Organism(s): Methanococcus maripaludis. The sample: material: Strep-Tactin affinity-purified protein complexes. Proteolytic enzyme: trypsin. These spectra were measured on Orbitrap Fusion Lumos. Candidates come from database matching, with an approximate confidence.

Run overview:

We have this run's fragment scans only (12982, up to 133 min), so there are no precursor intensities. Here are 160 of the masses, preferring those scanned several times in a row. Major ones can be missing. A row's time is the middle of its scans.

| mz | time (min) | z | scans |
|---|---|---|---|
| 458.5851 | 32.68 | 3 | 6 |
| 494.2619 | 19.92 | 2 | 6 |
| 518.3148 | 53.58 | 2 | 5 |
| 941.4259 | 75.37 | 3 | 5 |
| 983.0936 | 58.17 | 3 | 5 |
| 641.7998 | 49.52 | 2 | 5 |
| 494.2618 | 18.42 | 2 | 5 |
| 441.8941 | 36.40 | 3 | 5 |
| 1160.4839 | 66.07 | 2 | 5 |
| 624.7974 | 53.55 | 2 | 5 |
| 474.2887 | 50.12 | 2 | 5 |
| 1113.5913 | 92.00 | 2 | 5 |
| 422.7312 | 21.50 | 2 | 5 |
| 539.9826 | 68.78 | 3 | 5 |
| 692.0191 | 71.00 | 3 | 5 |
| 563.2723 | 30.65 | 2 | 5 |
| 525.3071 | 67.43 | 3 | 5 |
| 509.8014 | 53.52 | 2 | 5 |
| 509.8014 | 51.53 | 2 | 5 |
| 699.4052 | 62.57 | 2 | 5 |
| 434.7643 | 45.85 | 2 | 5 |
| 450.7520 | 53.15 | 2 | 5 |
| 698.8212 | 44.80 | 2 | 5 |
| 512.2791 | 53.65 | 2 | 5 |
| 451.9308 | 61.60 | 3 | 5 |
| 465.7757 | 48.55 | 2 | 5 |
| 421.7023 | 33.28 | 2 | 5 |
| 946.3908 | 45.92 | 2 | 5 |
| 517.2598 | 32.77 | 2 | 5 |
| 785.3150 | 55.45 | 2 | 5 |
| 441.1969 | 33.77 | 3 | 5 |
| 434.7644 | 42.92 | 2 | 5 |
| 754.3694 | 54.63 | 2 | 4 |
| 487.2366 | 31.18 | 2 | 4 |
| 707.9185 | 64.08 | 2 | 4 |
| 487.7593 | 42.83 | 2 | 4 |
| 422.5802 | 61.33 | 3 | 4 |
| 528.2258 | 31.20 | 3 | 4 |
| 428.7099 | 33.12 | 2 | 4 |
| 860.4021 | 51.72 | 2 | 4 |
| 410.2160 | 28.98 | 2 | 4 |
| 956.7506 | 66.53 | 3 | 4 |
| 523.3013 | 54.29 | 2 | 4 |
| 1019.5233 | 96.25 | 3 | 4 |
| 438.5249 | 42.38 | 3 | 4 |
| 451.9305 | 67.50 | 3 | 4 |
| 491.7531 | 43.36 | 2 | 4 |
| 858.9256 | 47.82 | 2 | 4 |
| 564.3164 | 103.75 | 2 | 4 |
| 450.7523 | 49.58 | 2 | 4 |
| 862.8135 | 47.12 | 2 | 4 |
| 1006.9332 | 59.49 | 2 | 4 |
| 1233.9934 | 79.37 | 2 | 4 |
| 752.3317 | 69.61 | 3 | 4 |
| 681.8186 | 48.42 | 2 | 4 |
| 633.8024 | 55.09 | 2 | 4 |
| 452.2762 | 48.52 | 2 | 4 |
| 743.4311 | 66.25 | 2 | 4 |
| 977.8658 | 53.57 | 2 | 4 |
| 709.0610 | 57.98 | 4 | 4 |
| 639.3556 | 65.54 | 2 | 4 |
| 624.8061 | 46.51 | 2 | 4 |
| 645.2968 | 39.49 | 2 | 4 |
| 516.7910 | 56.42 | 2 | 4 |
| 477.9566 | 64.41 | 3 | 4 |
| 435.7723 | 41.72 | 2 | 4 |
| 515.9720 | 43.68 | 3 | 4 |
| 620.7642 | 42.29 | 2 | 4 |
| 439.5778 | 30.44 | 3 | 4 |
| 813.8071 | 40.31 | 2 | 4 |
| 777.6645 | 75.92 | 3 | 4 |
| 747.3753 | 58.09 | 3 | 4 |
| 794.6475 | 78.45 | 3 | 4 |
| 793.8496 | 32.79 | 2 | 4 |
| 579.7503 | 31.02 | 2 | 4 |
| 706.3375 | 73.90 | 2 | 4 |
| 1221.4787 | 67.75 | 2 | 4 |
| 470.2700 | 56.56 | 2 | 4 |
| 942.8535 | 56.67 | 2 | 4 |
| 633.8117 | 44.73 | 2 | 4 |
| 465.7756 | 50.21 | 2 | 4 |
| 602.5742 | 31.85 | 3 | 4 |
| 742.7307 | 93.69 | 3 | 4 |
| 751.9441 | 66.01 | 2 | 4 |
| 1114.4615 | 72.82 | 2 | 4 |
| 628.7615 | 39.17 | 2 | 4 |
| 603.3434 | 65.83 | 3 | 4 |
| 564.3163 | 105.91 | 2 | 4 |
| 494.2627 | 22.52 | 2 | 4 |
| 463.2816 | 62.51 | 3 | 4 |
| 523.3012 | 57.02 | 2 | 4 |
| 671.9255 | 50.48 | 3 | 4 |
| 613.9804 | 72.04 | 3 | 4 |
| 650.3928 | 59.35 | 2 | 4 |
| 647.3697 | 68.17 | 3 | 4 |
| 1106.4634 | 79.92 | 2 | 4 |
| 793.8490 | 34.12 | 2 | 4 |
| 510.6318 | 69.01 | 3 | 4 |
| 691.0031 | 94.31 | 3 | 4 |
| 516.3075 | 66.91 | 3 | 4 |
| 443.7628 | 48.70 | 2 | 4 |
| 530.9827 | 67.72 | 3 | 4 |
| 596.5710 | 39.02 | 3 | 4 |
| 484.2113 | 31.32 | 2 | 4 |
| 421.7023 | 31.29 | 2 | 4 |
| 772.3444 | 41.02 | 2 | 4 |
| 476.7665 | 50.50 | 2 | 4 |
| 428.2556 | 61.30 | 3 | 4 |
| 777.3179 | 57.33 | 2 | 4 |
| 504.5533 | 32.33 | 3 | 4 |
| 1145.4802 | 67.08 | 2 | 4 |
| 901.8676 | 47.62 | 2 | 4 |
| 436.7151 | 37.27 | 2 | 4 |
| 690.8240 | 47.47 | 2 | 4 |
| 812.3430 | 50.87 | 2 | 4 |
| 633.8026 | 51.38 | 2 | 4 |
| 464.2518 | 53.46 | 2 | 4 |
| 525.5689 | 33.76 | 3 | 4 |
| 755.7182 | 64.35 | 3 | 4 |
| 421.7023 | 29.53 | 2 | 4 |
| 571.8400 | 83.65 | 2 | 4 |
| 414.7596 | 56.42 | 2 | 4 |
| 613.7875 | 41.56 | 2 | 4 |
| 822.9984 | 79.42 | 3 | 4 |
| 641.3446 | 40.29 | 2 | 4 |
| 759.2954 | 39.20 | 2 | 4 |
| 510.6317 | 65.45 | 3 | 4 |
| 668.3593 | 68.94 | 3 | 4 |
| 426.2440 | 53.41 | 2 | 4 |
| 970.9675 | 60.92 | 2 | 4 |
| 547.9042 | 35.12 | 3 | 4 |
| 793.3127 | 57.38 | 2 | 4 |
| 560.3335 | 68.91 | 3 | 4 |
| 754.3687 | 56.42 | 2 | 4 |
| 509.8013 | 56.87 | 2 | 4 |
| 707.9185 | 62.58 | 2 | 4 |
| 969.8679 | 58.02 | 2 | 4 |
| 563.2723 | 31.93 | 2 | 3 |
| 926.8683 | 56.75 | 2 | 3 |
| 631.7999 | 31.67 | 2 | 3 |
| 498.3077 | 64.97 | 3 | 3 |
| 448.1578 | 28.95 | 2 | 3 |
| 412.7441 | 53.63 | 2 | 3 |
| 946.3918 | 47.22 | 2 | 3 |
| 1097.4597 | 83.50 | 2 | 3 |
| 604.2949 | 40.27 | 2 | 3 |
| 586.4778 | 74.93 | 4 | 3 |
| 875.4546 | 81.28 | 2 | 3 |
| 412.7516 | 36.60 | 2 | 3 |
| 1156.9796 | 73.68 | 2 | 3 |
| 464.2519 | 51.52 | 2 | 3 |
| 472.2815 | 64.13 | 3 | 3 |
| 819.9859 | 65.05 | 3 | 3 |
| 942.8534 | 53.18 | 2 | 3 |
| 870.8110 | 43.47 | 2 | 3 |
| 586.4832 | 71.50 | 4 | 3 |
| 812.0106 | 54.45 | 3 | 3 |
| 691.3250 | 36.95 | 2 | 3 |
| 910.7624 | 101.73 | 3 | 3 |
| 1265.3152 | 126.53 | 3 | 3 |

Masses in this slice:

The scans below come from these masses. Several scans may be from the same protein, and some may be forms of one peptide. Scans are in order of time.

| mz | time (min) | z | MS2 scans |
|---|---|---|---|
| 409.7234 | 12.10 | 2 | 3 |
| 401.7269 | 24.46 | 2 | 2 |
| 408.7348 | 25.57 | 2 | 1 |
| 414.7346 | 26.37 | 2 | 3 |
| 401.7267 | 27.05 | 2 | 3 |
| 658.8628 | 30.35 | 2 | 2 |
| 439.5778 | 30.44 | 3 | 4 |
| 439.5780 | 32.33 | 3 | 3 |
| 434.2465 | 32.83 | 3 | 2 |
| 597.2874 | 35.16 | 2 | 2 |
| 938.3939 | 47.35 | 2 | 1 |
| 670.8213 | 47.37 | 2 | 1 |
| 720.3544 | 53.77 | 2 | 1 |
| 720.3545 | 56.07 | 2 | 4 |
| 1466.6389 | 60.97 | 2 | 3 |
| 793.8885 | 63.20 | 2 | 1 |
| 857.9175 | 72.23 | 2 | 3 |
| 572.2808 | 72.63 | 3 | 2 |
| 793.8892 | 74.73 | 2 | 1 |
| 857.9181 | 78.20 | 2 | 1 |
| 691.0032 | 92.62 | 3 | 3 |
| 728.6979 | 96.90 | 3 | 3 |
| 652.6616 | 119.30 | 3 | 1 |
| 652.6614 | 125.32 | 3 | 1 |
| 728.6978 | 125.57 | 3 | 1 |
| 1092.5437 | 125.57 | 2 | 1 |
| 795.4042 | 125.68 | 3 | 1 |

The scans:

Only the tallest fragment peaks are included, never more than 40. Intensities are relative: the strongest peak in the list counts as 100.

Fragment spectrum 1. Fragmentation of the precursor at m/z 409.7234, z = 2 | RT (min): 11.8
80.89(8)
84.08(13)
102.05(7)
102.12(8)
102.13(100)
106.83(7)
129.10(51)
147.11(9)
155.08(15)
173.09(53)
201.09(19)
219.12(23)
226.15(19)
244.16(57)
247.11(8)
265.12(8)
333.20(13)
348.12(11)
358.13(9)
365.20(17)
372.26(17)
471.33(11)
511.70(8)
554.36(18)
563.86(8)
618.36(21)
Suggested sequence: AEM(+15.99)VKPK (0.99)
Source protein: Hydrogenase maturation factor HypA (hypA, Q6M0H0)
Annotated peaks: immonium K-NH3 84.08 | immonium E 102.05 | y1-H2O 129.10 | y1 147.11 | a2 173.09 | b2 201.09 | internal M(+15.99)V-CO 219.12 | y2-H2O 226.15 | y2 244.16 | internal M(+15.99)V 247.11 | b3 348.12 | y6-H2O++ 365.20 | y3 372.26 | y4 471.33 | y5 618.36

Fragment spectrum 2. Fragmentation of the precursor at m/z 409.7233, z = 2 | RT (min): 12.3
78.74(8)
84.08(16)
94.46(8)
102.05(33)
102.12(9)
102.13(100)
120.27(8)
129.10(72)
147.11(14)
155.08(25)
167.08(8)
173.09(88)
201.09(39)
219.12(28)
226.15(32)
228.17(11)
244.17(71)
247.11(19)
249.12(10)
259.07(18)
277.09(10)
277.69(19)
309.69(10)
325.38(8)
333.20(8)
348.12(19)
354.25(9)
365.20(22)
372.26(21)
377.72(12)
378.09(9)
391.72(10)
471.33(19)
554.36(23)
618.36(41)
Same precursor as scan 1. Shared peaks include scan 1's b2, b3, y1, y2, y3, y4 and y5.
Suggested sequence: AEM(+15.99)VKPK (0.99)
Source protein: Hydrogenase maturation factor HypA (hypA, Q6M0H0)
Annotated peaks: immonium K-NH3 84.08 | immonium E 102.05 | y1-H2O 129.10 | y1 147.11 | a2 173.09 | b2 201.09 | internal M(+15.99)V-CO 219.12 | y2-H2O 226.15 | internal VK 228.17 | y2 244.17 | internal M(+15.99)V 247.11 | internal EM(+15.99)-H2O 259.07 | internal EM(+15.99) 277.09 | y5-CH4SO++ 277.69 | y5++ 309.69 | b3 348.12 | y3-H2O 354.25 | y6-H2O++ 365.20 | y3 372.26 | y4 471.33 | y5-CH4SO 554.36 | y5 618.36

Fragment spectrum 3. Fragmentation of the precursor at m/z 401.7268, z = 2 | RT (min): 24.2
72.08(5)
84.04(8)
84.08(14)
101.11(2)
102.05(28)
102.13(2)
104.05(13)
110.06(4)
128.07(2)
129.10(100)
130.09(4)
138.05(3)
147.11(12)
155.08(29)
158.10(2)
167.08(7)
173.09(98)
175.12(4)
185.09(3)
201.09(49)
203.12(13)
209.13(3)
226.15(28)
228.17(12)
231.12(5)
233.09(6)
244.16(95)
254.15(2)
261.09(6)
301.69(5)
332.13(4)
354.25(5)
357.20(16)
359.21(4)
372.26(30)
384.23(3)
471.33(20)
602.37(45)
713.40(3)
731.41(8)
Compared with scan 2, the neutral mass is about 15.99 Da lighter. The peaks in common include scan 2's b2, y1, y2, y3 and y4. Moved by the same mass, divided by the ion's charge: scan 2's b3 to 332.13, y5 to 602.37, y5++ to 301.69.
Suggested sequence: AEMVKPK (0.99)
Source protein: Hydrogenase maturation factor HypA (hypA, Q6M0H0)
Annotated peaks: immonium V 72.08 | immonium E-H2O 84.04 | immonium K-NH3 84.08 | immonium K 101.11 | immonium E 102.05 | immonium M 104.05 | y1-H2O 129.10 | y1-NH3 130.09 | y1 147.11 | a2 173.09 | b2 201.09 | internal MV-CO 203.12 | y2-H2O 226.15 | internal VK 228.17 | internal MV 231.12 | internal EM-CO 233.09 | y2 244.16 | internal EM 261.09 | y5++ 301.69 | b3 332.13 | y3-H2O 354.25 | y6-H2O++ 357.20 | internal MVK 359.21 | y3 372.26 | y4 471.33 | y5 602.37 | y6-H2O 713.40 | y6 731.41

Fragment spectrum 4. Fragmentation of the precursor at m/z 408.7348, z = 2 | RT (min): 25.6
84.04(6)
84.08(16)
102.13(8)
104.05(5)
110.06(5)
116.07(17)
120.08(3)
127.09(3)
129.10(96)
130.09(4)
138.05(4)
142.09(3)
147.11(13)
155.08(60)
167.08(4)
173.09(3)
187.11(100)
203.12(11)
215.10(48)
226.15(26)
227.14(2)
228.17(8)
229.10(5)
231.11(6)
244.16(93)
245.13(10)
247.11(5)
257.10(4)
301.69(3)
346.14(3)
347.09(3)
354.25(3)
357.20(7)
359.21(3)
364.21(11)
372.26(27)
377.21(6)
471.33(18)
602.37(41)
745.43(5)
Compared with scan 3, this peptide measures about 14.02 Da heavier. Recurring here: that scan's y1, y2, y3, y4, y5 and y5++. Moved by the same mass: scan 3's b2 to 215.10, b3 to 346.14, y6 to 745.43.
Suggested sequence: AE(+14.02)MVKPK (0.90)
Source protein: Hydrogenase maturation factor HypA (hypA, Q6M0H0)
Annotated peaks: immonium K-NH3 84.08 | immonium M 104.05 | y1-H2O 129.10 | y1-NH3 130.09 | y1 147.11 | a2 187.11 | internal MV-CO 203.12 | b2 215.10 | y2-H2O 226.15 | y2-NH3 227.14 | internal VK 228.17 | internal MV 231.11 | y2 244.16 | y5++ 301.69 | b3 346.14 | y3-H2O 354.25 | internal MVK 359.21 | y6-H2O++ 364.21 | y3 372.26 | y4 471.33 | y5 602.37 | y6 745.43

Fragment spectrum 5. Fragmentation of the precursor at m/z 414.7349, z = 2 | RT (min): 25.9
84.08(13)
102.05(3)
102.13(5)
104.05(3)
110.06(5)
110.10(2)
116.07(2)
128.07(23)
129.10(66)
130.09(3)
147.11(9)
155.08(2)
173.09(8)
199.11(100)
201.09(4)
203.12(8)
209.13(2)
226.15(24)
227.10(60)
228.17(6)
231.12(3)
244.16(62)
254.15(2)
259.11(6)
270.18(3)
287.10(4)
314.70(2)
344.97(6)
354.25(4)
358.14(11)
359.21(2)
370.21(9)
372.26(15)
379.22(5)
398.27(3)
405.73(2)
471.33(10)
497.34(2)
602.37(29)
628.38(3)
Suggested sequence: not identified

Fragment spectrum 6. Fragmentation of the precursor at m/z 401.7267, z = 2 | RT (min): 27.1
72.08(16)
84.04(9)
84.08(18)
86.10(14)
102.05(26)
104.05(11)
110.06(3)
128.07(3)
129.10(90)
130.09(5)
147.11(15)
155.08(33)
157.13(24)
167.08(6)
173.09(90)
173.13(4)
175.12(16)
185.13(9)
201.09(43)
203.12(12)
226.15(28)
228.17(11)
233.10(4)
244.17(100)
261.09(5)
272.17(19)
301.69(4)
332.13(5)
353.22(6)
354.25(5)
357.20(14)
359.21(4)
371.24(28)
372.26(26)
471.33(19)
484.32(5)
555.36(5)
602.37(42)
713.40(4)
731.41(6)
Same precursor as scan 3, but 3 min later. Shared peaks include that scan's b3, y1, y2, y3, y4, y5, y5++ and y6.
Suggested sequence: AEMVKPK (0.99)
Source protein: Hydrogenase maturation factor HypA (hypA, Q6M0H0)
Annotated peaks: immonium V 72.08 | immonium E-H2O 84.04 | immonium K-NH3 84.08 | immonium E 102.05 | immonium M 104.05 | y1-H2O 129.10 | y1-NH3 130.09 | y1 147.11 | a2 173.09 | b2 201.09 | y2-H2O 226.15 | internal VK 228.17 | internal EM-CO 233.10 | y2 244.17 | internal EM 261.09 | y5++ 301.69 | b3 332.13 | y3-H2O 354.25 | y6-H2O++ 357.20 | internal MVK 359.21 | y3 372.26 | y4 471.33 | y5 602.37 | y6-H2O 713.40 | y6 731.41

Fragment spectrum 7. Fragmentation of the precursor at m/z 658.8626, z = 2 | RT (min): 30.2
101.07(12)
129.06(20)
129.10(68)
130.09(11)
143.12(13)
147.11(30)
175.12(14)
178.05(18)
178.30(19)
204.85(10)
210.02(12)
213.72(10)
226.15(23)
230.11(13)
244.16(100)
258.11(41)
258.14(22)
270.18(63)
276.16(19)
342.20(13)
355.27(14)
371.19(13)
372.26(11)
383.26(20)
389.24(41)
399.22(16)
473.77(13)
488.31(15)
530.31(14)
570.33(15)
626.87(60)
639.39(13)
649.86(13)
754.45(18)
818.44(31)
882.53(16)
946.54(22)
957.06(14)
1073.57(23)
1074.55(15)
Against scan 1, this peptide measures about 498.28 Da heavier. Shared peaks include that scan's y1, y2 and y3.
Suggested sequence: GAELKAEM(+15.99)VKPK (0.99)
Source protein: Hydrogenase maturation factor HypA (hypA, Q6M0H0)
Annotated peaks: a2 101.07 | b2 129.06 | y1-H2O 129.10 | y1-NH3 130.09 | y1 147.11 | y2-H2O 226.15 | a3 230.11 | y2 244.16 | b3 258.11 | b4 371.19 | y3 372.26 | y8++ 473.77 | y9++ 530.31 | b6 570.33 | prec-CH4SO++ 626.87 | prec-H2O++ 649.86 | y7-CH4SO 754.45 | y7 818.44 | y8-CH4SO 882.53 | y8 946.54 | b10 1073.57

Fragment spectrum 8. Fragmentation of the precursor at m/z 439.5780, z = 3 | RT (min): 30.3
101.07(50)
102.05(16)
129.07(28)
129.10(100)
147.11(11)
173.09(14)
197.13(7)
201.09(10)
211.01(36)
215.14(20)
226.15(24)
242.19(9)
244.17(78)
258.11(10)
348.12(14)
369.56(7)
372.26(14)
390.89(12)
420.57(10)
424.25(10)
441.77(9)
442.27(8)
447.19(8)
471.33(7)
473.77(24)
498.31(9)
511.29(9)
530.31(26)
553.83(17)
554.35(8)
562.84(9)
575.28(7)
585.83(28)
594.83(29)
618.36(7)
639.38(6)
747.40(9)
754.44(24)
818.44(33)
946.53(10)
Same neutral mass as scan 7, in a different charge state and at about the same time. The peaks in common include scan 7's b3, y1, y2, y3, y7, y8, y8++ and y9++.
Suggested sequence: GAELKAEM(+15.99)VKPK (0.99)
Source protein: Hydrogenase maturation factor HypA (hypA, Q6M0H0)
Annotated peaks: a2 101.07 | immonium E 102.05 | b2 129.07 | y1-H2O 129.10 | y1 147.11 | internal AE-CO 173.09 | internal AE 201.09 | y2-H2O 226.15 | internal LK 242.19 | y2 244.17 | b3 258.11 | internal AEM(+15.99) 348.12 | y3 372.26 | y11+++ 420.57 | y8-CH4SO++ 441.77 | internal AEM(+15.99)V 447.19 | y4 471.33 | y8++ 473.77 | y9-CH4SO++ 498.31 | y9++ 530.31 | y10-CH4SO++ 562.84 | y10-H2O++ 585.83 | y10++ 594.83 | y5 618.36 | y6 747.40 | y7-CH4SO 754.44 | y7 818.44 | y8 946.53

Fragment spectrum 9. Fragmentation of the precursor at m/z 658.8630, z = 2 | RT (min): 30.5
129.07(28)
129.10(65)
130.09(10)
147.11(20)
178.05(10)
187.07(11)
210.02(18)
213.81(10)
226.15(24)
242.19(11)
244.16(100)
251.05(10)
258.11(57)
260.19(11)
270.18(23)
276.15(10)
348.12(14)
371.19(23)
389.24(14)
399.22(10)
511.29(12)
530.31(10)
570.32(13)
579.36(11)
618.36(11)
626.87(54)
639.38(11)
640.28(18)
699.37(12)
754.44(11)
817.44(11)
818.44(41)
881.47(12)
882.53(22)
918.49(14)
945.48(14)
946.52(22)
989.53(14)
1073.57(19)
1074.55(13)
Same neutral mass as scan 8, in a different charge state and at about the same time. The peaks in common include that scan's b2, b3, y1, y2, y5, y7 and y9++.
Suggested sequence: GAELKAEM(+15.99)VKPK (0.99)
Source protein: Hydrogenase maturation factor HypA (hypA, Q6M0H0)
Annotated peaks: b2 129.07 | y1-H2O 129.10 | y1-NH3 130.09 | y1 147.11 | y2-H2O 226.15 | internal LK 242.19 | y2 244.16 | b3 258.11 | b4 371.19 | y9++ 530.31 | b6 570.32 | y5 618.36 | prec-CH4SO++ 626.87 | b7 699.37 | y7-CH4SO 754.44 | y7 818.44 | b9-CH4SO 881.47 | y8-CH4SO 882.53 | b9 945.48 | b10 1073.57

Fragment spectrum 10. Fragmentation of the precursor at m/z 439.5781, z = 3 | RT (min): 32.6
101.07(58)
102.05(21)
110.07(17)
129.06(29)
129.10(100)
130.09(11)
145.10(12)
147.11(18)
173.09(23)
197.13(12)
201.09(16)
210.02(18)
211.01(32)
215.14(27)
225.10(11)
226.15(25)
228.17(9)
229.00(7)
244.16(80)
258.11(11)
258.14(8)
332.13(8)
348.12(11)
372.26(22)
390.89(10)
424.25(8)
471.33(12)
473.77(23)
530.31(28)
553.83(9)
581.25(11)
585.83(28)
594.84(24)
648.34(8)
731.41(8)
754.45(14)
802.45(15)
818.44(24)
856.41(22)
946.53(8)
The same precursor as scan 8, but 2 min later. The peaks in common include scan 8's y2, y3, y4, y7, y8, y8++, y9++ and y10++.
Suggested sequence: GAELKAEM(+15.99)VKPK (0.99)
Source protein: Hydrogenase maturation factor HypA (hypA, Q6M0H0)
Annotated peaks: a2 101.07 | immonium E 102.05 | b2 129.06 | y1-H2O 129.10 | y1-NH3 130.09 | y1 147.11 | internal AE-CO 173.09 | internal AE 201.09 | y2-H2O 226.15 | internal VK 228.17 | y2 244.16 | b3 258.11 | internal AEM(+15.99) 348.12 | y3 372.26 | y4 471.33 | y8++ 473.77 | y9++ 530.31 | y10-H2O++ 585.83 | y10++ 594.84 | y7-CH4SO 754.45 | y7 818.44 | y8 946.53

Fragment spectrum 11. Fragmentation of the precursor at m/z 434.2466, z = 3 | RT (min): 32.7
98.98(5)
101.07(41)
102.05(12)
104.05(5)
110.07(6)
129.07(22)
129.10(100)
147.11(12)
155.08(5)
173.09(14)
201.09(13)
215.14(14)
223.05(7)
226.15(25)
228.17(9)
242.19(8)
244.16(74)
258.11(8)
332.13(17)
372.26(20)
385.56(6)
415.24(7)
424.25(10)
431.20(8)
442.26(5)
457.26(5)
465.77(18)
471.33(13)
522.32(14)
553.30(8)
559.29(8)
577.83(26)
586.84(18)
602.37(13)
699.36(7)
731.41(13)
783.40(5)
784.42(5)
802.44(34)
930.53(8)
Compared with scan 7, this peptide measures about 15.99 Da lighter. The peaks in common include that scan's b2, b3, y1, y2 and y3. Shifted by that mass, divided by the ion's charge: that scan's y7 to 802.44, y8 to 930.53, y8++ to 465.77, y9++ to 522.32.
Suggested sequence: GAELKAEMVKPK (0.99)
Source protein: Hydrogenase maturation factor HypA (hypA, Q6M0H0)
Annotated peaks: a2 101.07 | immonium E 102.05 | immonium M 104.05 | b2 129.07 | y1-H2O 129.10 | y1 147.11 | internal AE-CO 173.09 | internal AE 201.09 | y2-H2O 226.15 | internal VK 228.17 | internal LK 242.19 | y2 244.16 | b3 258.11 | internal AEM 332.13 | y3 372.26 | y11+++ 415.24 | internal AEMV 431.20 | internal AELK 442.26 | y8-NH3++ 457.26 | y8++ 465.77 | y4 471.33 | y9++ 522.32 | b6-NH3 553.30 | y10-H2O++ 577.83 | y10++ 586.84 | y5 602.37 | b7 699.36 | y6 731.41 | y7 802.44 | y8 930.53

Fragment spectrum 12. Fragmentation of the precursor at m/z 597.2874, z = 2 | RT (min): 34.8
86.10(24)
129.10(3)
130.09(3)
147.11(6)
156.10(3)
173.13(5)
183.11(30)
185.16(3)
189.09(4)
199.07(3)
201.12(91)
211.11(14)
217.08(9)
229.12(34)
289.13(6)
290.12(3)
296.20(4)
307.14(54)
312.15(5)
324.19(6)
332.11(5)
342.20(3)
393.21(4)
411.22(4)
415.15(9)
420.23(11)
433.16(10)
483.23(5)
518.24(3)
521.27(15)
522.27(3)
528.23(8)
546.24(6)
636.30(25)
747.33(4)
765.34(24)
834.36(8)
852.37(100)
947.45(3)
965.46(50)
Suggested sequence: EVISEDTIC(+57.02)K (0.99)
Source protein: Hydrogenase maturation factor HypA (hypA, Q6M0H0)
Annotated peaks: immonium L/I 86.10 | y1-H2O 129.10 | y1-NH3 130.09 | y1 147.11 | internal SE-CO 189.09 | internal SE-H2O 199.07 | a2 201.12 | b2-H2O 211.11 | internal SE 217.08 | b2 229.12 | y2-H2O 289.13 | y2-NH3 290.12 | y2 307.14 | b3-H2O 324.19 | internal SED 332.11 | b3 342.20 | b4-H2O 411.22 | y3 420.23 | internal SEDT 433.16 | y8++ 483.23 | y4 521.27 | y5 636.30 | y6-H2O 747.33 | y6 765.34 | y7-H2O 834.36 | y7 852.37 | y8-H2O 947.45 | y8 965.46

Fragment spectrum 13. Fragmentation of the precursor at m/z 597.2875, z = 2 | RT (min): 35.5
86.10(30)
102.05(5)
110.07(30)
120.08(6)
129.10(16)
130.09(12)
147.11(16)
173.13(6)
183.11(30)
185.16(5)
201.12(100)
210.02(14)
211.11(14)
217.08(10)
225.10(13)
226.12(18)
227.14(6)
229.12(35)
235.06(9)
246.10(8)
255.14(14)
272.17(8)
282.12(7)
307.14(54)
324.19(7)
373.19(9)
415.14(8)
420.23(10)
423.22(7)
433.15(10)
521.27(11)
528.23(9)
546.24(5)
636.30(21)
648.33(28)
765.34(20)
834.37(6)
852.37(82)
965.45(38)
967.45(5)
Same precursor as scan 12. The peaks in common include scan 12's y1, y2, y3, y4, y5, y6, y7 and y8.
Suggested sequence: EVISEDTIC(+57.02)K (0.99)
Source protein: Hydrogenase maturation factor HypA (hypA, Q6M0H0)
Annotated peaks: immonium L/I 86.10 | a1 102.05 | y1-H2O 129.10 | y1-NH3 130.09 | y1 147.11 | a2 201.12 | b2-H2O 211.11 | internal SE 217.08 | b2 229.12 | y2 307.14 | b3-H2O 324.19 | y3 420.23 | internal SEDT 433.15 | y4 521.27 | y5 636.30 | y6 765.34 | y7 852.37 | y8 965.45

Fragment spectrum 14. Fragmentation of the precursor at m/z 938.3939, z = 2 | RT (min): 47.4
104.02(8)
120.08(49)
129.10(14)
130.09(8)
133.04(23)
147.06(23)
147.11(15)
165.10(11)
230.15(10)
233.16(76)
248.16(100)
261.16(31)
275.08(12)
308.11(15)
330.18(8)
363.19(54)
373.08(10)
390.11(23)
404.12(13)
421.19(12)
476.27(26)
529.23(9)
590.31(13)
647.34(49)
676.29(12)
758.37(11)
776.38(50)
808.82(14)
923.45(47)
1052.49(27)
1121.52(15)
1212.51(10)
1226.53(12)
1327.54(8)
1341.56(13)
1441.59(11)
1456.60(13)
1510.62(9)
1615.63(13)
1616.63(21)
Suggested sequence: IFC(+57.02)NDC(+71.04)EFEGNLDTK (0.90)
Source protein: Hydrogenase maturation factor HypA (hypA, Q6M0H0)
Annotated peaks: immonium F 120.08 | y1-H2O 129.10 | y1-NH3 130.09 | immonium C(cam) 133.04 | y1 147.11 | y2-H2O 230.15 | a2 233.16 | y2 248.16 | b2 261.16 | internal C(+57.02)N 275.08 | internal FC(+57.02) 308.11 | y3 363.19 | internal C(+57.02)ND 390.11 | internal NDC(+71.04) 404.12 | b3 421.19 | y4 476.27 | y5 590.31 | y6 647.34 | y7-H2O 758.37 | y7 776.38 | y8 923.45 | y9 1052.49 | y10 1226.53 | y11 1341.56 | y13 1615.63 | y13 isotope 1616.63

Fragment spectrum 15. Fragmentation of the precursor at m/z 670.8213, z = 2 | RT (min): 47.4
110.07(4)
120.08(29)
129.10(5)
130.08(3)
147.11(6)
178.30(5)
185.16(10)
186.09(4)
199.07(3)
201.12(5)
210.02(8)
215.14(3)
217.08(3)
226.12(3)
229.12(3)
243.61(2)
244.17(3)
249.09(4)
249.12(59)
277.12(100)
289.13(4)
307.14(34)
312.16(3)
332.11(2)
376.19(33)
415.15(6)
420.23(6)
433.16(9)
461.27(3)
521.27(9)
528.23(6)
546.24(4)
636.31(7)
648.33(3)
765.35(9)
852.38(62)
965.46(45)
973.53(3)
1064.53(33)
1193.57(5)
Compared with scan 13, the neutral mass is about 147.07 Da heavier. Recurring here: scan 13's y1, y2, y3, y4, y5, y6, y7 and y8. Shifted by that mass: that scan's b2 to 376.19 (b3 here).
Suggested sequence: FEVISEDTIC(+57.02)K (0.99)
Source protein: Hydrogenase maturation factor HypA (hypA, Q6M0H0)
Annotated peaks: immonium F 120.08 | y1-H2O 129.10 | y1-NH3 130.08 | y1 147.11 | internal IS 201.12 | internal TI 215.14 | internal SE 217.08 | internal EV 229.12 | a2 249.12 | b2 277.12 | y2-H2O 289.13 | y2 307.14 | internal SED 332.11 | b3 376.19 | y3 420.23 | internal SEDT 433.16 | y4 521.27 | y5 636.31 | y6 765.35 | y7 852.38 | y8 965.46 | y9 1064.53 | y10 1193.57

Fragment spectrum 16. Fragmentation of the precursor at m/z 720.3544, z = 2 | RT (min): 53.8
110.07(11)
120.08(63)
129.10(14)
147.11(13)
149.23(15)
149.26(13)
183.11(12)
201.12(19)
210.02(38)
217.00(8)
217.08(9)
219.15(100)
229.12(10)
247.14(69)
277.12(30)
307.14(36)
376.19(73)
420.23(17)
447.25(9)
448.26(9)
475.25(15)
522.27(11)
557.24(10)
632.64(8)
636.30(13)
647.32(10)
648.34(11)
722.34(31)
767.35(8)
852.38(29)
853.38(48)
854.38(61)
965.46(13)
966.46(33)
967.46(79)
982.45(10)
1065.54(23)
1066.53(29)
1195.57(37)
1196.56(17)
Compared with scan 15, this peptide measures about 99.07 Da heavier. Shared peaks include that scan's y1, y2, y3, y5, y7 and y8. Moved by the same mass: scan 15's b2 to 376.19 (b3 here), b3 to 475.25 (b4 here).
Suggested sequence: VFEVISEDTIC(+57.02)K (0.99)
Source protein: Hydrogenase maturation factor HypA (hypA, Q6M0H0)
Annotated peaks: immonium F 120.08 | y1-H2O 129.10 | y1 147.11 | internal IS-H2O 183.11 | internal IS 201.12 | internal SE 217.08 | a2 219.15 | internal EV 229.12 | b2 247.14 | internal FE 277.12 | y2 307.14 | b3 376.19 | y3 420.23 | b4 475.25 | y5 636.30 | y7 852.38 | y8 965.46

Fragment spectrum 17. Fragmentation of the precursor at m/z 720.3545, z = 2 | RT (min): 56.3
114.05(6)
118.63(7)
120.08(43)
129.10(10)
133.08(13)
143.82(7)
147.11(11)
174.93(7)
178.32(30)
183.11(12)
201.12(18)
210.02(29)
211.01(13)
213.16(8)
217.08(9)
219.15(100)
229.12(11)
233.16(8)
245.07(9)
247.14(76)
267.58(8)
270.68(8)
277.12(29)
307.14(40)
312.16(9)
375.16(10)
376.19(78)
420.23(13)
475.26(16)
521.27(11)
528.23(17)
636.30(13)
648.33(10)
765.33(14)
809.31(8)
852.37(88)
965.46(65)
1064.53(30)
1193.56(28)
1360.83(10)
The same precursor as scan 16, but 3 min later. Recurring here: scan 16's b3, b4, y1, y2, y3, y5, y7 and y8.
Suggested sequence: VFEVISEDTIC(+57.02)K (0.99)
Source protein: Hydrogenase maturation factor HypA (hypA, Q6M0H0)
Annotated peaks: immonium F 120.08 | y1-H2O 129.10 | y1 147.11 | internal IS-H2O 183.11 | internal IS 201.12 | internal VI 213.16 | internal SE 217.08 | a2 219.15 | internal EV 229.12 | internal ED 245.07 | b2 247.14 | internal FE 277.12 | y2 307.14 | b3 376.19 | y3 420.23 | b4 475.26 | y4 521.27 | y5 636.30 | y6 765.33 | y7 852.37 | y8 965.46 | y9 1064.53 | y10 1193.56

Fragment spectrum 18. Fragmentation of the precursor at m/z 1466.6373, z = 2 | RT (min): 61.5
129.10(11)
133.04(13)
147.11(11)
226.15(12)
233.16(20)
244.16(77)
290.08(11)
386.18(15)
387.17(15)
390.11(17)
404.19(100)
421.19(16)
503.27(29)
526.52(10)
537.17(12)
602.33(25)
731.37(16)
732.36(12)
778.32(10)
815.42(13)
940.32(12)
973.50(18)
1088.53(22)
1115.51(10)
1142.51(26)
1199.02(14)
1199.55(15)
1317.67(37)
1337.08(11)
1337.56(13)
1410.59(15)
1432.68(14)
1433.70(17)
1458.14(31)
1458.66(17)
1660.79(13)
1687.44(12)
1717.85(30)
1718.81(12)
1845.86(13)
Suggested sequence: IFC(+57.02)NDC(+57.02)EFEGDLDTKDELEVVC(+57.02)PK (0.85); or IFC(+57.02)NDC(+57.02)EFEGNLDTKDELEVVC(+57.02)PK picked at isotope +1 (0.15)
More than one peptide fits the precursor and some of the fragments.
Source protein: Hydrogenase maturation factor HypA (hypA, Q6M0H0) (or a close relative)
Annotated peaks for the first candidate: y1-H2O 129.10 | immonium C(cam) 133.04 | y1 147.11 | y2-H2O 226.15 | a2 233.16 | y2 244.16 | internal C(+57.02)E 290.08 | y3-H2O 386.18 | y3-NH3 387.17 | internal C(+57.02)ND 390.11 | y3 404.19 | b3 421.19 | y4 503.27 | internal FC(+57.02)ND 537.17 | y5 602.33 | y6 731.37 | y8 973.50 | y9 1088.53 | y20++ 1199.55 | y11 1317.67 | y12 1432.68 | y12 isotope 1433.70 | prec-NH3++ 1458.14 | y14 1660.79 | y15 1717.85

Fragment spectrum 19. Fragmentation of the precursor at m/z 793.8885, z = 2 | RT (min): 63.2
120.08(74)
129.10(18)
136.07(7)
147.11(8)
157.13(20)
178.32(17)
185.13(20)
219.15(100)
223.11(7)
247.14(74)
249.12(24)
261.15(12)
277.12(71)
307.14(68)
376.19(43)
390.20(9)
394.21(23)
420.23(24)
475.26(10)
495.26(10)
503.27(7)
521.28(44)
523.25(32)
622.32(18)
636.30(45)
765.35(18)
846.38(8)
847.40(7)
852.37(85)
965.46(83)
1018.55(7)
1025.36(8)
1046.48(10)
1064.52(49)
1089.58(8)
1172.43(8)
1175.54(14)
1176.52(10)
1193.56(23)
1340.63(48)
Compared with scan 17, this peptide measures about 147.07 Da heavier. Recurring here: scan 17's y3, y4, y5, y6, y7, y8, y9 and y10. Shifted by that mass: that scan's b2 to 394.21 (b3 here), b3 to 523.25 (b4 here), b4 to 622.32 (b5 here).
Suggested sequence: FVFEVISEDTIC(+57.02)K (0.99)
Source protein: Hydrogenase maturation factor HypA (hypA, Q6M0H0)
Annotated peaks: immonium F 120.08 | y1-H2O 129.10 | y1 147.11 | a2 219.15 | b2 247.14 | internal FE-CO 249.12 | internal FE 277.12 | y2 307.14 | internal VFE 376.19 | b3 394.21 | y3 420.23 | internal VFEV 475.26 | a4 495.26 | y4 521.28 | b4 523.25 | b5 622.32 | y5 636.30 | y6 765.35 | y7 852.37 | y8 965.46 | y9 1064.52 | y10 1193.56 | y11 1340.63

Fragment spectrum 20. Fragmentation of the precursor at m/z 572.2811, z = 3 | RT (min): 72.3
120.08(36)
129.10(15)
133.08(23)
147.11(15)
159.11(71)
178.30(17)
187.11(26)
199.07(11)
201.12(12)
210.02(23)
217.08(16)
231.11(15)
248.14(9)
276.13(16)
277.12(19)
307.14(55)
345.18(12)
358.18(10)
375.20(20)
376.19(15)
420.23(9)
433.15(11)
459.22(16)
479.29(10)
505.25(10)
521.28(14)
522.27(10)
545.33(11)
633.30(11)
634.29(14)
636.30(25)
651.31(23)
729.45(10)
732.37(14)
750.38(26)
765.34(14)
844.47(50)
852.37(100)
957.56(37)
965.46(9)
Against scan 19, the neutral mass is about 128.06 Da heavier. Shared peaks include that scan's y1, y2, y3, y4, y5, y6, y7 and y8. Shifted by that mass: that scan's b2 to 375.20 (b3 here), b3 to 522.27 (b4 here), b4 to 651.31 (b5 here), b5 to 750.38 (b6 here).
Suggested sequence: QFVFEVISEDTIC(+57.02)K (0.99)
Source protein: Hydrogenase maturation factor HypA (hypA, Q6M0H0)
Annotated peaks: immonium F 120.08 | y1-H2O 129.10 | y1 147.11 | internal SE-H2O 199.07 | internal IS 201.12 | internal SE 217.08 | a2 248.14 | b2 276.13 | internal FE 277.12 | y2 307.14 | b3-NH3 358.18 | b3 375.20 | internal VFE 376.19 | y3 420.23 | internal SEDT 433.15 | b4-NH3 505.25 | y4 521.28 | b4 522.27 | b5-H2O 633.30 | b5-NH3 634.29 | y5 636.30 | b5 651.31 | b6-H2O 732.37 | b6 750.38 | y6 765.34 | y7 852.37 | y8 965.46

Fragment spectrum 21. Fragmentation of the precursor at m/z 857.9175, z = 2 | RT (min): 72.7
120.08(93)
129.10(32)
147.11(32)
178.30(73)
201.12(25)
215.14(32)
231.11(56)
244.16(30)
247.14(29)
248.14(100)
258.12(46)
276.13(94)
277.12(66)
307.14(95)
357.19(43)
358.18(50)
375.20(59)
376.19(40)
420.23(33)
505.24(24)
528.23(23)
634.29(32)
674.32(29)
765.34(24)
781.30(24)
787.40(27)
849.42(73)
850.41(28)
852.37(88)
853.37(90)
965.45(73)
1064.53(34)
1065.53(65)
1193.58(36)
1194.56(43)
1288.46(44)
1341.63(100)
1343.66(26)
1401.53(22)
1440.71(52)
Same neutral mass as scan 20, at another charge and at about the same time. Recurring here: that scan's b2, b3, y1, y2, y3, y6, y7 and y8.
Suggested sequence: QFVFEVISEDTIC(+57.02)K (0.99)
Source protein: Hydrogenase maturation factor HypA (hypA, Q6M0H0)
Annotated peaks: immonium F 120.08 | y1-H2O 129.10 | y1 147.11 | internal IS 201.12 | internal TI 215.14 | internal FV 247.14 | a2 248.14 | b2-H2O 258.12 | b2 276.13 | internal FE 277.12 | y2 307.14 | b3-H2O 357.19 | b3-NH3 358.18 | b3 375.20 | internal VFE 376.19 | y3 420.23 | b4-NH3 505.24 | b5-NH3 634.29 | y6 765.34 | y7 852.37 | y7 isotope 853.37 | y8 965.45 | y9 1064.53 | y10 1193.58 | b10 1194.56

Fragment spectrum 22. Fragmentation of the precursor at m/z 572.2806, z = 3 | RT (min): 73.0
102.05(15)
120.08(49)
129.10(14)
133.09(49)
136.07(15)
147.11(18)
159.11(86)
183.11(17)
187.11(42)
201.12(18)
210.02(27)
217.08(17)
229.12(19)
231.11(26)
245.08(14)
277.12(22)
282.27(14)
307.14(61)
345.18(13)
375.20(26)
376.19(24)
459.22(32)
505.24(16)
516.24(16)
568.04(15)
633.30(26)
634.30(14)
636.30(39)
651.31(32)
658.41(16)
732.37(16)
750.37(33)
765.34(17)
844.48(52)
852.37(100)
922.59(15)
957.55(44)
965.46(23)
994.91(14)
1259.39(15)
Same neutral mass as scan 21, in a different charge state and at about the same time. Shared peaks include that scan's b3, y1, y2, y6, y7 and y8.
Suggested sequence: QFVFEVISEDTIC(+57.02)K (0.99)
Source protein: Hydrogenase maturation factor HypA (hypA, Q6M0H0)
Annotated peaks: immonium E 102.05 | immonium F 120.08 | y1-H2O 129.10 | y1 147.11 | internal IS-H2O 183.11 | internal IS 201.12 | internal SE 217.08 | internal EV 229.12 | internal ED 245.08 | internal FE 277.12 | y2 307.14 | b3 375.20 | internal VFE 376.19 | b4-NH3 505.24 | b5-H2O 633.30 | y5 636.30 | b5 651.31 | b6-H2O 732.37 | b6 750.37 | y6 765.34 | y7 852.37 | y8 965.46

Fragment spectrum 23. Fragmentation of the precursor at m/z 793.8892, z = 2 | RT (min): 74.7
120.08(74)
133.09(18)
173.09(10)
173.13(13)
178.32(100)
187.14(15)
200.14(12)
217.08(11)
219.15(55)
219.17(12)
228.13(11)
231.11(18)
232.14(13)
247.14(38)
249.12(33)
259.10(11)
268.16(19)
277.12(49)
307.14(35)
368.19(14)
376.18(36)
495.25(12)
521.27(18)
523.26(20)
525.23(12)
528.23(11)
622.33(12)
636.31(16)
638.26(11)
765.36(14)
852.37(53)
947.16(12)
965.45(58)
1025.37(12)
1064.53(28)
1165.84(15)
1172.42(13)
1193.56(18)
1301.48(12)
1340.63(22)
The same precursor as scan 19, but 12 min later. Shared peaks include that scan's y4, y5, y6, y7, y8, y9, y10 and y11.
Suggested sequence: FVFEVISEDTIC(+57.02)K (0.99)
Source protein: Hydrogenase maturation factor HypA (hypA, Q6M0H0)
Annotated peaks: immonium F 120.08 | a2 219.15 | b2 247.14 | internal FE-CO 249.12 | internal FE-H2O 259.10 | internal FE 277.12 | y2 307.14 | internal VFE 376.18 | y4 521.27 | b4 523.26 | b5 622.33 | y5 636.31 | y6 765.36 | y7 852.37 | y8 965.45 | y9 1064.53 | y10 1193.56 | y11 1340.63

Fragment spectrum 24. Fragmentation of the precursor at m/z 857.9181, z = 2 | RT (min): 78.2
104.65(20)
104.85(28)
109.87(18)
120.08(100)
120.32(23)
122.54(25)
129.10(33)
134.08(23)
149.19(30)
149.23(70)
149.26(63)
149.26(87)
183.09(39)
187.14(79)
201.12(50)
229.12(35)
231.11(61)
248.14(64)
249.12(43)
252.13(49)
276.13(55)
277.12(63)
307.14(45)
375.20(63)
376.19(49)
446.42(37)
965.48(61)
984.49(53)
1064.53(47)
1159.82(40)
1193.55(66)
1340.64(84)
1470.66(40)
Same neutral mass as scan 20, in a different charge state, but 6 min later. The peaks in common include scan 20's b2, b3, y2 and y8.
Suggested sequence: QFVFEVISEDTIC(+57.02)K (0.90)
Source protein: Hydrogenase maturation factor HypA (hypA, Q6M0H0)
Annotated peaks: immonium F 120.08 | y1-H2O 129.10 | a2 248.14 | b2 276.13 | y2 307.14 | b3 375.20 | internal VFE 376.19 | y8 965.48 | y9 1064.53 | y10 1193.55 | y11 1340.64

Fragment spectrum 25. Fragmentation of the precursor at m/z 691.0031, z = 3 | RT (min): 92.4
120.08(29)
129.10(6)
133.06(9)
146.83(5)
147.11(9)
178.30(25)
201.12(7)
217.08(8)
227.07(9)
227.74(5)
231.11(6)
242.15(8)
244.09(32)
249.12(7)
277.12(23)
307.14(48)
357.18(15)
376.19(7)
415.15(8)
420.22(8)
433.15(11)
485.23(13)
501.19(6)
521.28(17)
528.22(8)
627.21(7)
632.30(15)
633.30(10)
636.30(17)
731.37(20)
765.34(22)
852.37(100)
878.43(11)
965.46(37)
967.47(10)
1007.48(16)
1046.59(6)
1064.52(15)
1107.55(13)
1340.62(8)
Relative to scan 24, this peptide measures about 356.17 Da heavier. Shared peaks include that scan's y2, y8, y9 and y11. Shifted by that mass: that scan's b2 to 632.30 (b5 here), b3 to 731.37 (b6 here).
Suggested sequence: DQLQFVFEVISEDTIC(+57.02)K (0.99)
Source protein: Hydrogenase maturation factor HypA (hypA, Q6M0H0)
Annotated peaks: immonium F 120.08 | y1-H2O 129.10 | y1 147.11 | internal IS 201.12 | internal SE 217.08 | b2-NH3 227.07 | internal QL 242.15 | b2 244.09 | internal FE-CO 249.12 | internal FE 277.12 | y2 307.14 | b3 357.18 | internal VFE 376.19 | y3 420.22 | internal SEDT 433.15 | b4 485.23 | y4 521.28 | b5 632.30 | y5 636.30 | b6 731.37 | y6 765.34 | y7 852.37 | b7 878.43 | y8 965.46 | b8 1007.48 | y9 1064.52 | y11 1340.62

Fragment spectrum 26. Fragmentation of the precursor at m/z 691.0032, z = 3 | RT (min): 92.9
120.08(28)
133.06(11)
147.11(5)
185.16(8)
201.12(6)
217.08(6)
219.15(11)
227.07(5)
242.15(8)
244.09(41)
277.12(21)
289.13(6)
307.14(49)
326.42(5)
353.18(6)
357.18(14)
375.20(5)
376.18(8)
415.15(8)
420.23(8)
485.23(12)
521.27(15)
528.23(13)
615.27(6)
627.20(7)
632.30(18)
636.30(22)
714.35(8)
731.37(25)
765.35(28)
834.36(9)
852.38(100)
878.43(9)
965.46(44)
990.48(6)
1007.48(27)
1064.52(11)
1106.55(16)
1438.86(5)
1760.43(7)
Same precursor as scan 25. The peaks in common include scan 25's y2, y3, y4, y5, y6, y7, y8 and y9.
Suggested sequence: DQLQFVFEVISEDTIC(+57.02)K (0.99)
Source protein: Hydrogenase maturation factor HypA (hypA, Q6M0H0)
Annotated peaks: immonium F 120.08 | y1 147.11 | internal IS 201.12 | internal SE 217.08 | b2-NH3 227.07 | internal QL 242.15 | b2 244.09 | internal FE 277.12 | y2-H2O 289.13 | y2 307.14 | b3 357.18 | internal QFV 375.20 | internal VFE 376.18 | y3 420.23 | b4 485.23 | y4 521.27 | b5-NH3 615.27 | b5 632.30 | y5 636.30 | b6-NH3 714.35 | b6 731.37 | y6 765.35 | y7-H2O 834.36 | y7 852.38 | b7 878.43 | y8 965.46 | b8 1007.48 | y9 1064.52 | b9 1106.55

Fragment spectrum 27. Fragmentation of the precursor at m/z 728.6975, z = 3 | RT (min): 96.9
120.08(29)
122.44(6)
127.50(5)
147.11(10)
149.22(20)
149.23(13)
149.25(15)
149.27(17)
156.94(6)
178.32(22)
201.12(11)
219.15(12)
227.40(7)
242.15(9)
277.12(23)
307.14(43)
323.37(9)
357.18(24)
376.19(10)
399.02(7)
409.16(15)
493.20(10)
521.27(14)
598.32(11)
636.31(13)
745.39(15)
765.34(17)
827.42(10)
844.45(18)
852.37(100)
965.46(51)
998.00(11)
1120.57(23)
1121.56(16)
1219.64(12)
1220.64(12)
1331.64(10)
Compared with scan 26, this peptide measures about 113.08 Da heavier. Shared peaks include scan 26's y1, y2, y4, y5, y6, y7 and y8. Moved by the same mass: scan 26's b2 to 357.18 (b3 here), b4 to 598.32 (b5 here), b5 to 745.39 (b6 here), b6 to 844.45 (b7 here), b8 to 1120.57 (b9 here).
Suggested sequence: LDQLQFVFEVISEDTIC(+57.02)K (0.99)
Source protein: Hydrogenase maturation factor HypA (hypA, Q6M0H0)
Annotated peaks: immonium F 120.08 | y1 147.11 | a2 201.12 | internal QL 242.15 | internal FE 277.12 | y2 307.14 | b3 357.18 | y4 521.27 | b5 598.32 | y5 636.31 | b6 745.39 | y6 765.34 | b7-NH3 827.42 | b7 844.45 | y7 852.37 | y8 965.46 | b9 1120.57 | b10 1219.64 | b10 isotope 1220.64

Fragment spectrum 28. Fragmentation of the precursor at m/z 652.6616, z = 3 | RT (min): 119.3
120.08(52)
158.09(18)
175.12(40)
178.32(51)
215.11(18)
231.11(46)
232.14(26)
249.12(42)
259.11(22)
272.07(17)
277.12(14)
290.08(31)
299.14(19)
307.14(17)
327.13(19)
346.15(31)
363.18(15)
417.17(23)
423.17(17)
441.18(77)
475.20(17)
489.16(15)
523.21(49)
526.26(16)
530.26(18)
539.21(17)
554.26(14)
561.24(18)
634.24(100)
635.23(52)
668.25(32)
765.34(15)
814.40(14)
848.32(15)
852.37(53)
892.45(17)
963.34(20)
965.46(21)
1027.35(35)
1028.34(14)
Against scan 25, the neutral mass is about 115.02 Da lighter. Recurring here: scan 25's y2, y6, y7 and y8. Shifted by that mass: scan 25's b8 to 892.45 (b7 here).
Suggested sequence: QLQFVFEVISEDTIC(+57.02)K (0.85); or other (0.15)
Source protein: Hydrogenase maturation factor HypA (hypA, Q6M0H0)
Annotated peaks: immonium F 120.08 | y2 307.14 | y6 765.34 | y7 852.37 | b7 892.45 | y8 965.46

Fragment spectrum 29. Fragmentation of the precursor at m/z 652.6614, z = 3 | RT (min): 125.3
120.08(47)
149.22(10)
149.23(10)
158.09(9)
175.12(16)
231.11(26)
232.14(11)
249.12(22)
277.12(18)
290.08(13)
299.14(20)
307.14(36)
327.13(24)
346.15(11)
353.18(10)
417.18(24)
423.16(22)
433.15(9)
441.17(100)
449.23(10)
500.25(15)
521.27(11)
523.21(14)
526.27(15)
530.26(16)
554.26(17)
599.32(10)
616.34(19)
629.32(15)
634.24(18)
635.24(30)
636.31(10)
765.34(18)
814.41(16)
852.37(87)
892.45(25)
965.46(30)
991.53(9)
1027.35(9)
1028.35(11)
The same precursor as scan 28, but 6 min later. Recurring here: that scan's b7, y2, y6, y7 and y8.
Suggested sequence: QLQFVFEVISEDTIC(+57.02)K (0.99)
Source protein: Hydrogenase maturation factor HypA (hypA, Q6M0H0)
Annotated peaks: immonium F 120.08 | y2 307.14 | b3-NH3 353.18 | b4-NH3 500.25 | y4 521.27 | b5-NH3 599.32 | b5 616.34 | y6 765.34 | y7 852.37 | b7 892.45 | y8 965.46 | b8 991.53

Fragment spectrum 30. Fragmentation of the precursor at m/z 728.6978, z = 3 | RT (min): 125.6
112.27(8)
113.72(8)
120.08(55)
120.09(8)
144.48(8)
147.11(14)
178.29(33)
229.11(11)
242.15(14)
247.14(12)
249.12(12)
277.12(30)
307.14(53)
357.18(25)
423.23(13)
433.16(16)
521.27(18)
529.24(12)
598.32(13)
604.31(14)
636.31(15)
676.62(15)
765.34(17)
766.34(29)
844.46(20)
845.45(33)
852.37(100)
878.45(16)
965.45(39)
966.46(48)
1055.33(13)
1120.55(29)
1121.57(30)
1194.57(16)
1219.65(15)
Same precursor as scan 27, but 29 min later. Shared peaks include scan 27's b10, y1, y2, y4, y5, y6, y7 and y8.
Suggested sequence: LDQLQFVFEVISEDTIC(+57.02)K (0.99)
Source protein: Hydrogenase maturation factor HypA (hypA, Q6M0H0)
Annotated peaks: immonium F 120.08 | y1 147.11 | b2 229.11 | internal QL 242.15 | internal FV 247.14 | internal FE-CO 249.12 | internal FE 277.12 | y2 307.14 | b3 357.18 | internal SEDT 433.16 | y4 521.27 | b5 598.32 | y5 636.31 | y6 765.34 | b7 844.46 | y7 852.37 | y8 965.45 | y8 isotope 966.46 | b9 1120.55 | b10 1219.65

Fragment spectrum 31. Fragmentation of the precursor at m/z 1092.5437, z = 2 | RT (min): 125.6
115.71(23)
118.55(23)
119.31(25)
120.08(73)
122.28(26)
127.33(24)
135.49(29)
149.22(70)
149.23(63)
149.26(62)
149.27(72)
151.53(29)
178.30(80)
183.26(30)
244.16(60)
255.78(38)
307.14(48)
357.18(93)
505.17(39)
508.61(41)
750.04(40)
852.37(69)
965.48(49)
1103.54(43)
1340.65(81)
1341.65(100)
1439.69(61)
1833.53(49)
The same neutral mass as scan 30, at another charge and at about the same time. Shared peaks include scan 30's b3, y2 and y7.
Suggested sequence: LDQLQFVFEVISEDTIC(+57.02)K (0.90)
Source protein: Hydrogenase maturation factor HypA (hypA, Q6M0H0)
Annotated peaks: immonium F 120.08 | y2 307.14 | b3 357.18 | y7 852.37 | y8 965.48 | b9-NH3 1103.54 | y11 1340.65 | y11 isotope 1341.65 | y12 1439.69

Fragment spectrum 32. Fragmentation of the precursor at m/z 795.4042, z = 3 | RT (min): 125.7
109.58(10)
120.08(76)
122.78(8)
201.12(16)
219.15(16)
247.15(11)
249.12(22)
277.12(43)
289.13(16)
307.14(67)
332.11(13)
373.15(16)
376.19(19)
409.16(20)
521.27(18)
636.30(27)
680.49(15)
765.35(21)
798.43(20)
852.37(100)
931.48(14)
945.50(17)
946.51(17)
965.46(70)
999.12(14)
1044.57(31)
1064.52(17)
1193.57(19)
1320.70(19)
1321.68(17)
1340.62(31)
Against scan 31, the neutral mass is about 200.12 Da heavier. Recurring here: scan 31's y2, y7, y8 and y11.
Suggested sequence: ISLDQLQFVFEVISEDTIC(+57.02)K (0.99)
Source protein: Hydrogenase maturation factor HypA (hypA, Q6M0H0)
Annotated peaks: immonium F 120.08 | b2 201.12 | internal FE-CO 249.12 | internal FE 277.12 | y2-H2O 289.13 | y2 307.14 | internal SED 332.11 | internal VFE 376.19 | y4 521.27 | y5 636.30 | y6 765.35 | b7 798.43 | y7 852.37 | b8 945.50 | b8 isotope 946.51 | y8 965.46 | b9 1044.57 | y9 1064.52 | y10 1193.57 | y11 1340.62

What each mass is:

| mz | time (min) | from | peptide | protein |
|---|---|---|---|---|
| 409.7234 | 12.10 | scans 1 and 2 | AEM(+15.99)VKPK | hypA |
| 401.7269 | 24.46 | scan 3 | AEMVKPK | hypA |
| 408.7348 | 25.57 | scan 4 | AE(+14.02)MVKPK | hypA |
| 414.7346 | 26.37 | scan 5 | unlabelled | - |
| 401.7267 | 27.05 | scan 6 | AEMVKPK | hypA |
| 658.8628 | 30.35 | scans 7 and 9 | GAELKAEM(+15.99)VKPK | hypA |
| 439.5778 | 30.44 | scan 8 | GAELKAEM(+15.99)VKPK | hypA |
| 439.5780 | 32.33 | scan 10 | GAELKAEM(+15.99)VKPK | hypA |
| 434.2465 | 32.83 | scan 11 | GAELKAEMVKPK | hypA |
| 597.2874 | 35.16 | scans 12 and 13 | EVISEDTIC(+57.02)K | hypA |
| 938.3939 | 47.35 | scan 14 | IFC(+57.02)NDC(+71.04)EFEGNLDTK | hypA |
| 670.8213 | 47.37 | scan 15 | FEVISEDTIC(+57.02)K | hypA |
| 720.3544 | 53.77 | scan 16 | VFEVISEDTIC(+57.02)K | hypA |
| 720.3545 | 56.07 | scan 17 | VFEVISEDTIC(+57.02)K | hypA |
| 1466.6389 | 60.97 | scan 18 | IFC(+57.02)NDC(+57.02)EFEGDLDTKDELEVVC(+57.02)PK | hypA (or a close relative) |
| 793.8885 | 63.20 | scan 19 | FVFEVISEDTIC(+57.02)K | hypA |
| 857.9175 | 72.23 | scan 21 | QFVFEVISEDTIC(+57.02)K | hypA |
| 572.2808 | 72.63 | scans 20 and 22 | QFVFEVISEDTIC(+57.02)K | hypA |
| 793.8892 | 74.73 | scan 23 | FVFEVISEDTIC(+57.02)K | hypA |
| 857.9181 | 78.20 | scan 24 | QFVFEVISEDTIC(+57.02)K | hypA |
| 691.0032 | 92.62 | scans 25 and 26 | DQLQFVFEVISEDTIC(+57.02)K | hypA |
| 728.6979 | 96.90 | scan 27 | LDQLQFVFEVISEDTIC(+57.02)K | hypA |
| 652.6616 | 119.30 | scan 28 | QLQFVFEVISEDTIC(+57.02)K | hypA |
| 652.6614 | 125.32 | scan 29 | QLQFVFEVISEDTIC(+57.02)K | hypA |
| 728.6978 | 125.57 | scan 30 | LDQLQFVFEVISEDTIC(+57.02)K | hypA |
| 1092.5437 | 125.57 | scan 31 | LDQLQFVFEVISEDTIC(+57.02)K | hypA |
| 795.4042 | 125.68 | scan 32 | ISLDQLQFVFEVISEDTIC(+57.02)K | hypA |

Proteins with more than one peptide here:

- Scans 1, 2, 3, 4, 6, 7, 8, 9, 10, 11, 12, 13, 14, 15, 16, 17, 18, 19, 20, 21, 22, 23, 24, 25, 26, 27, 28, 29, 30, 31 and 32: 13 peptides of Hydrogenase maturation factor HypA (hypA, Q6M0H0). These scans cover residues 44-99 of its 126 residues. 1 of the peptides could also come from a close relative.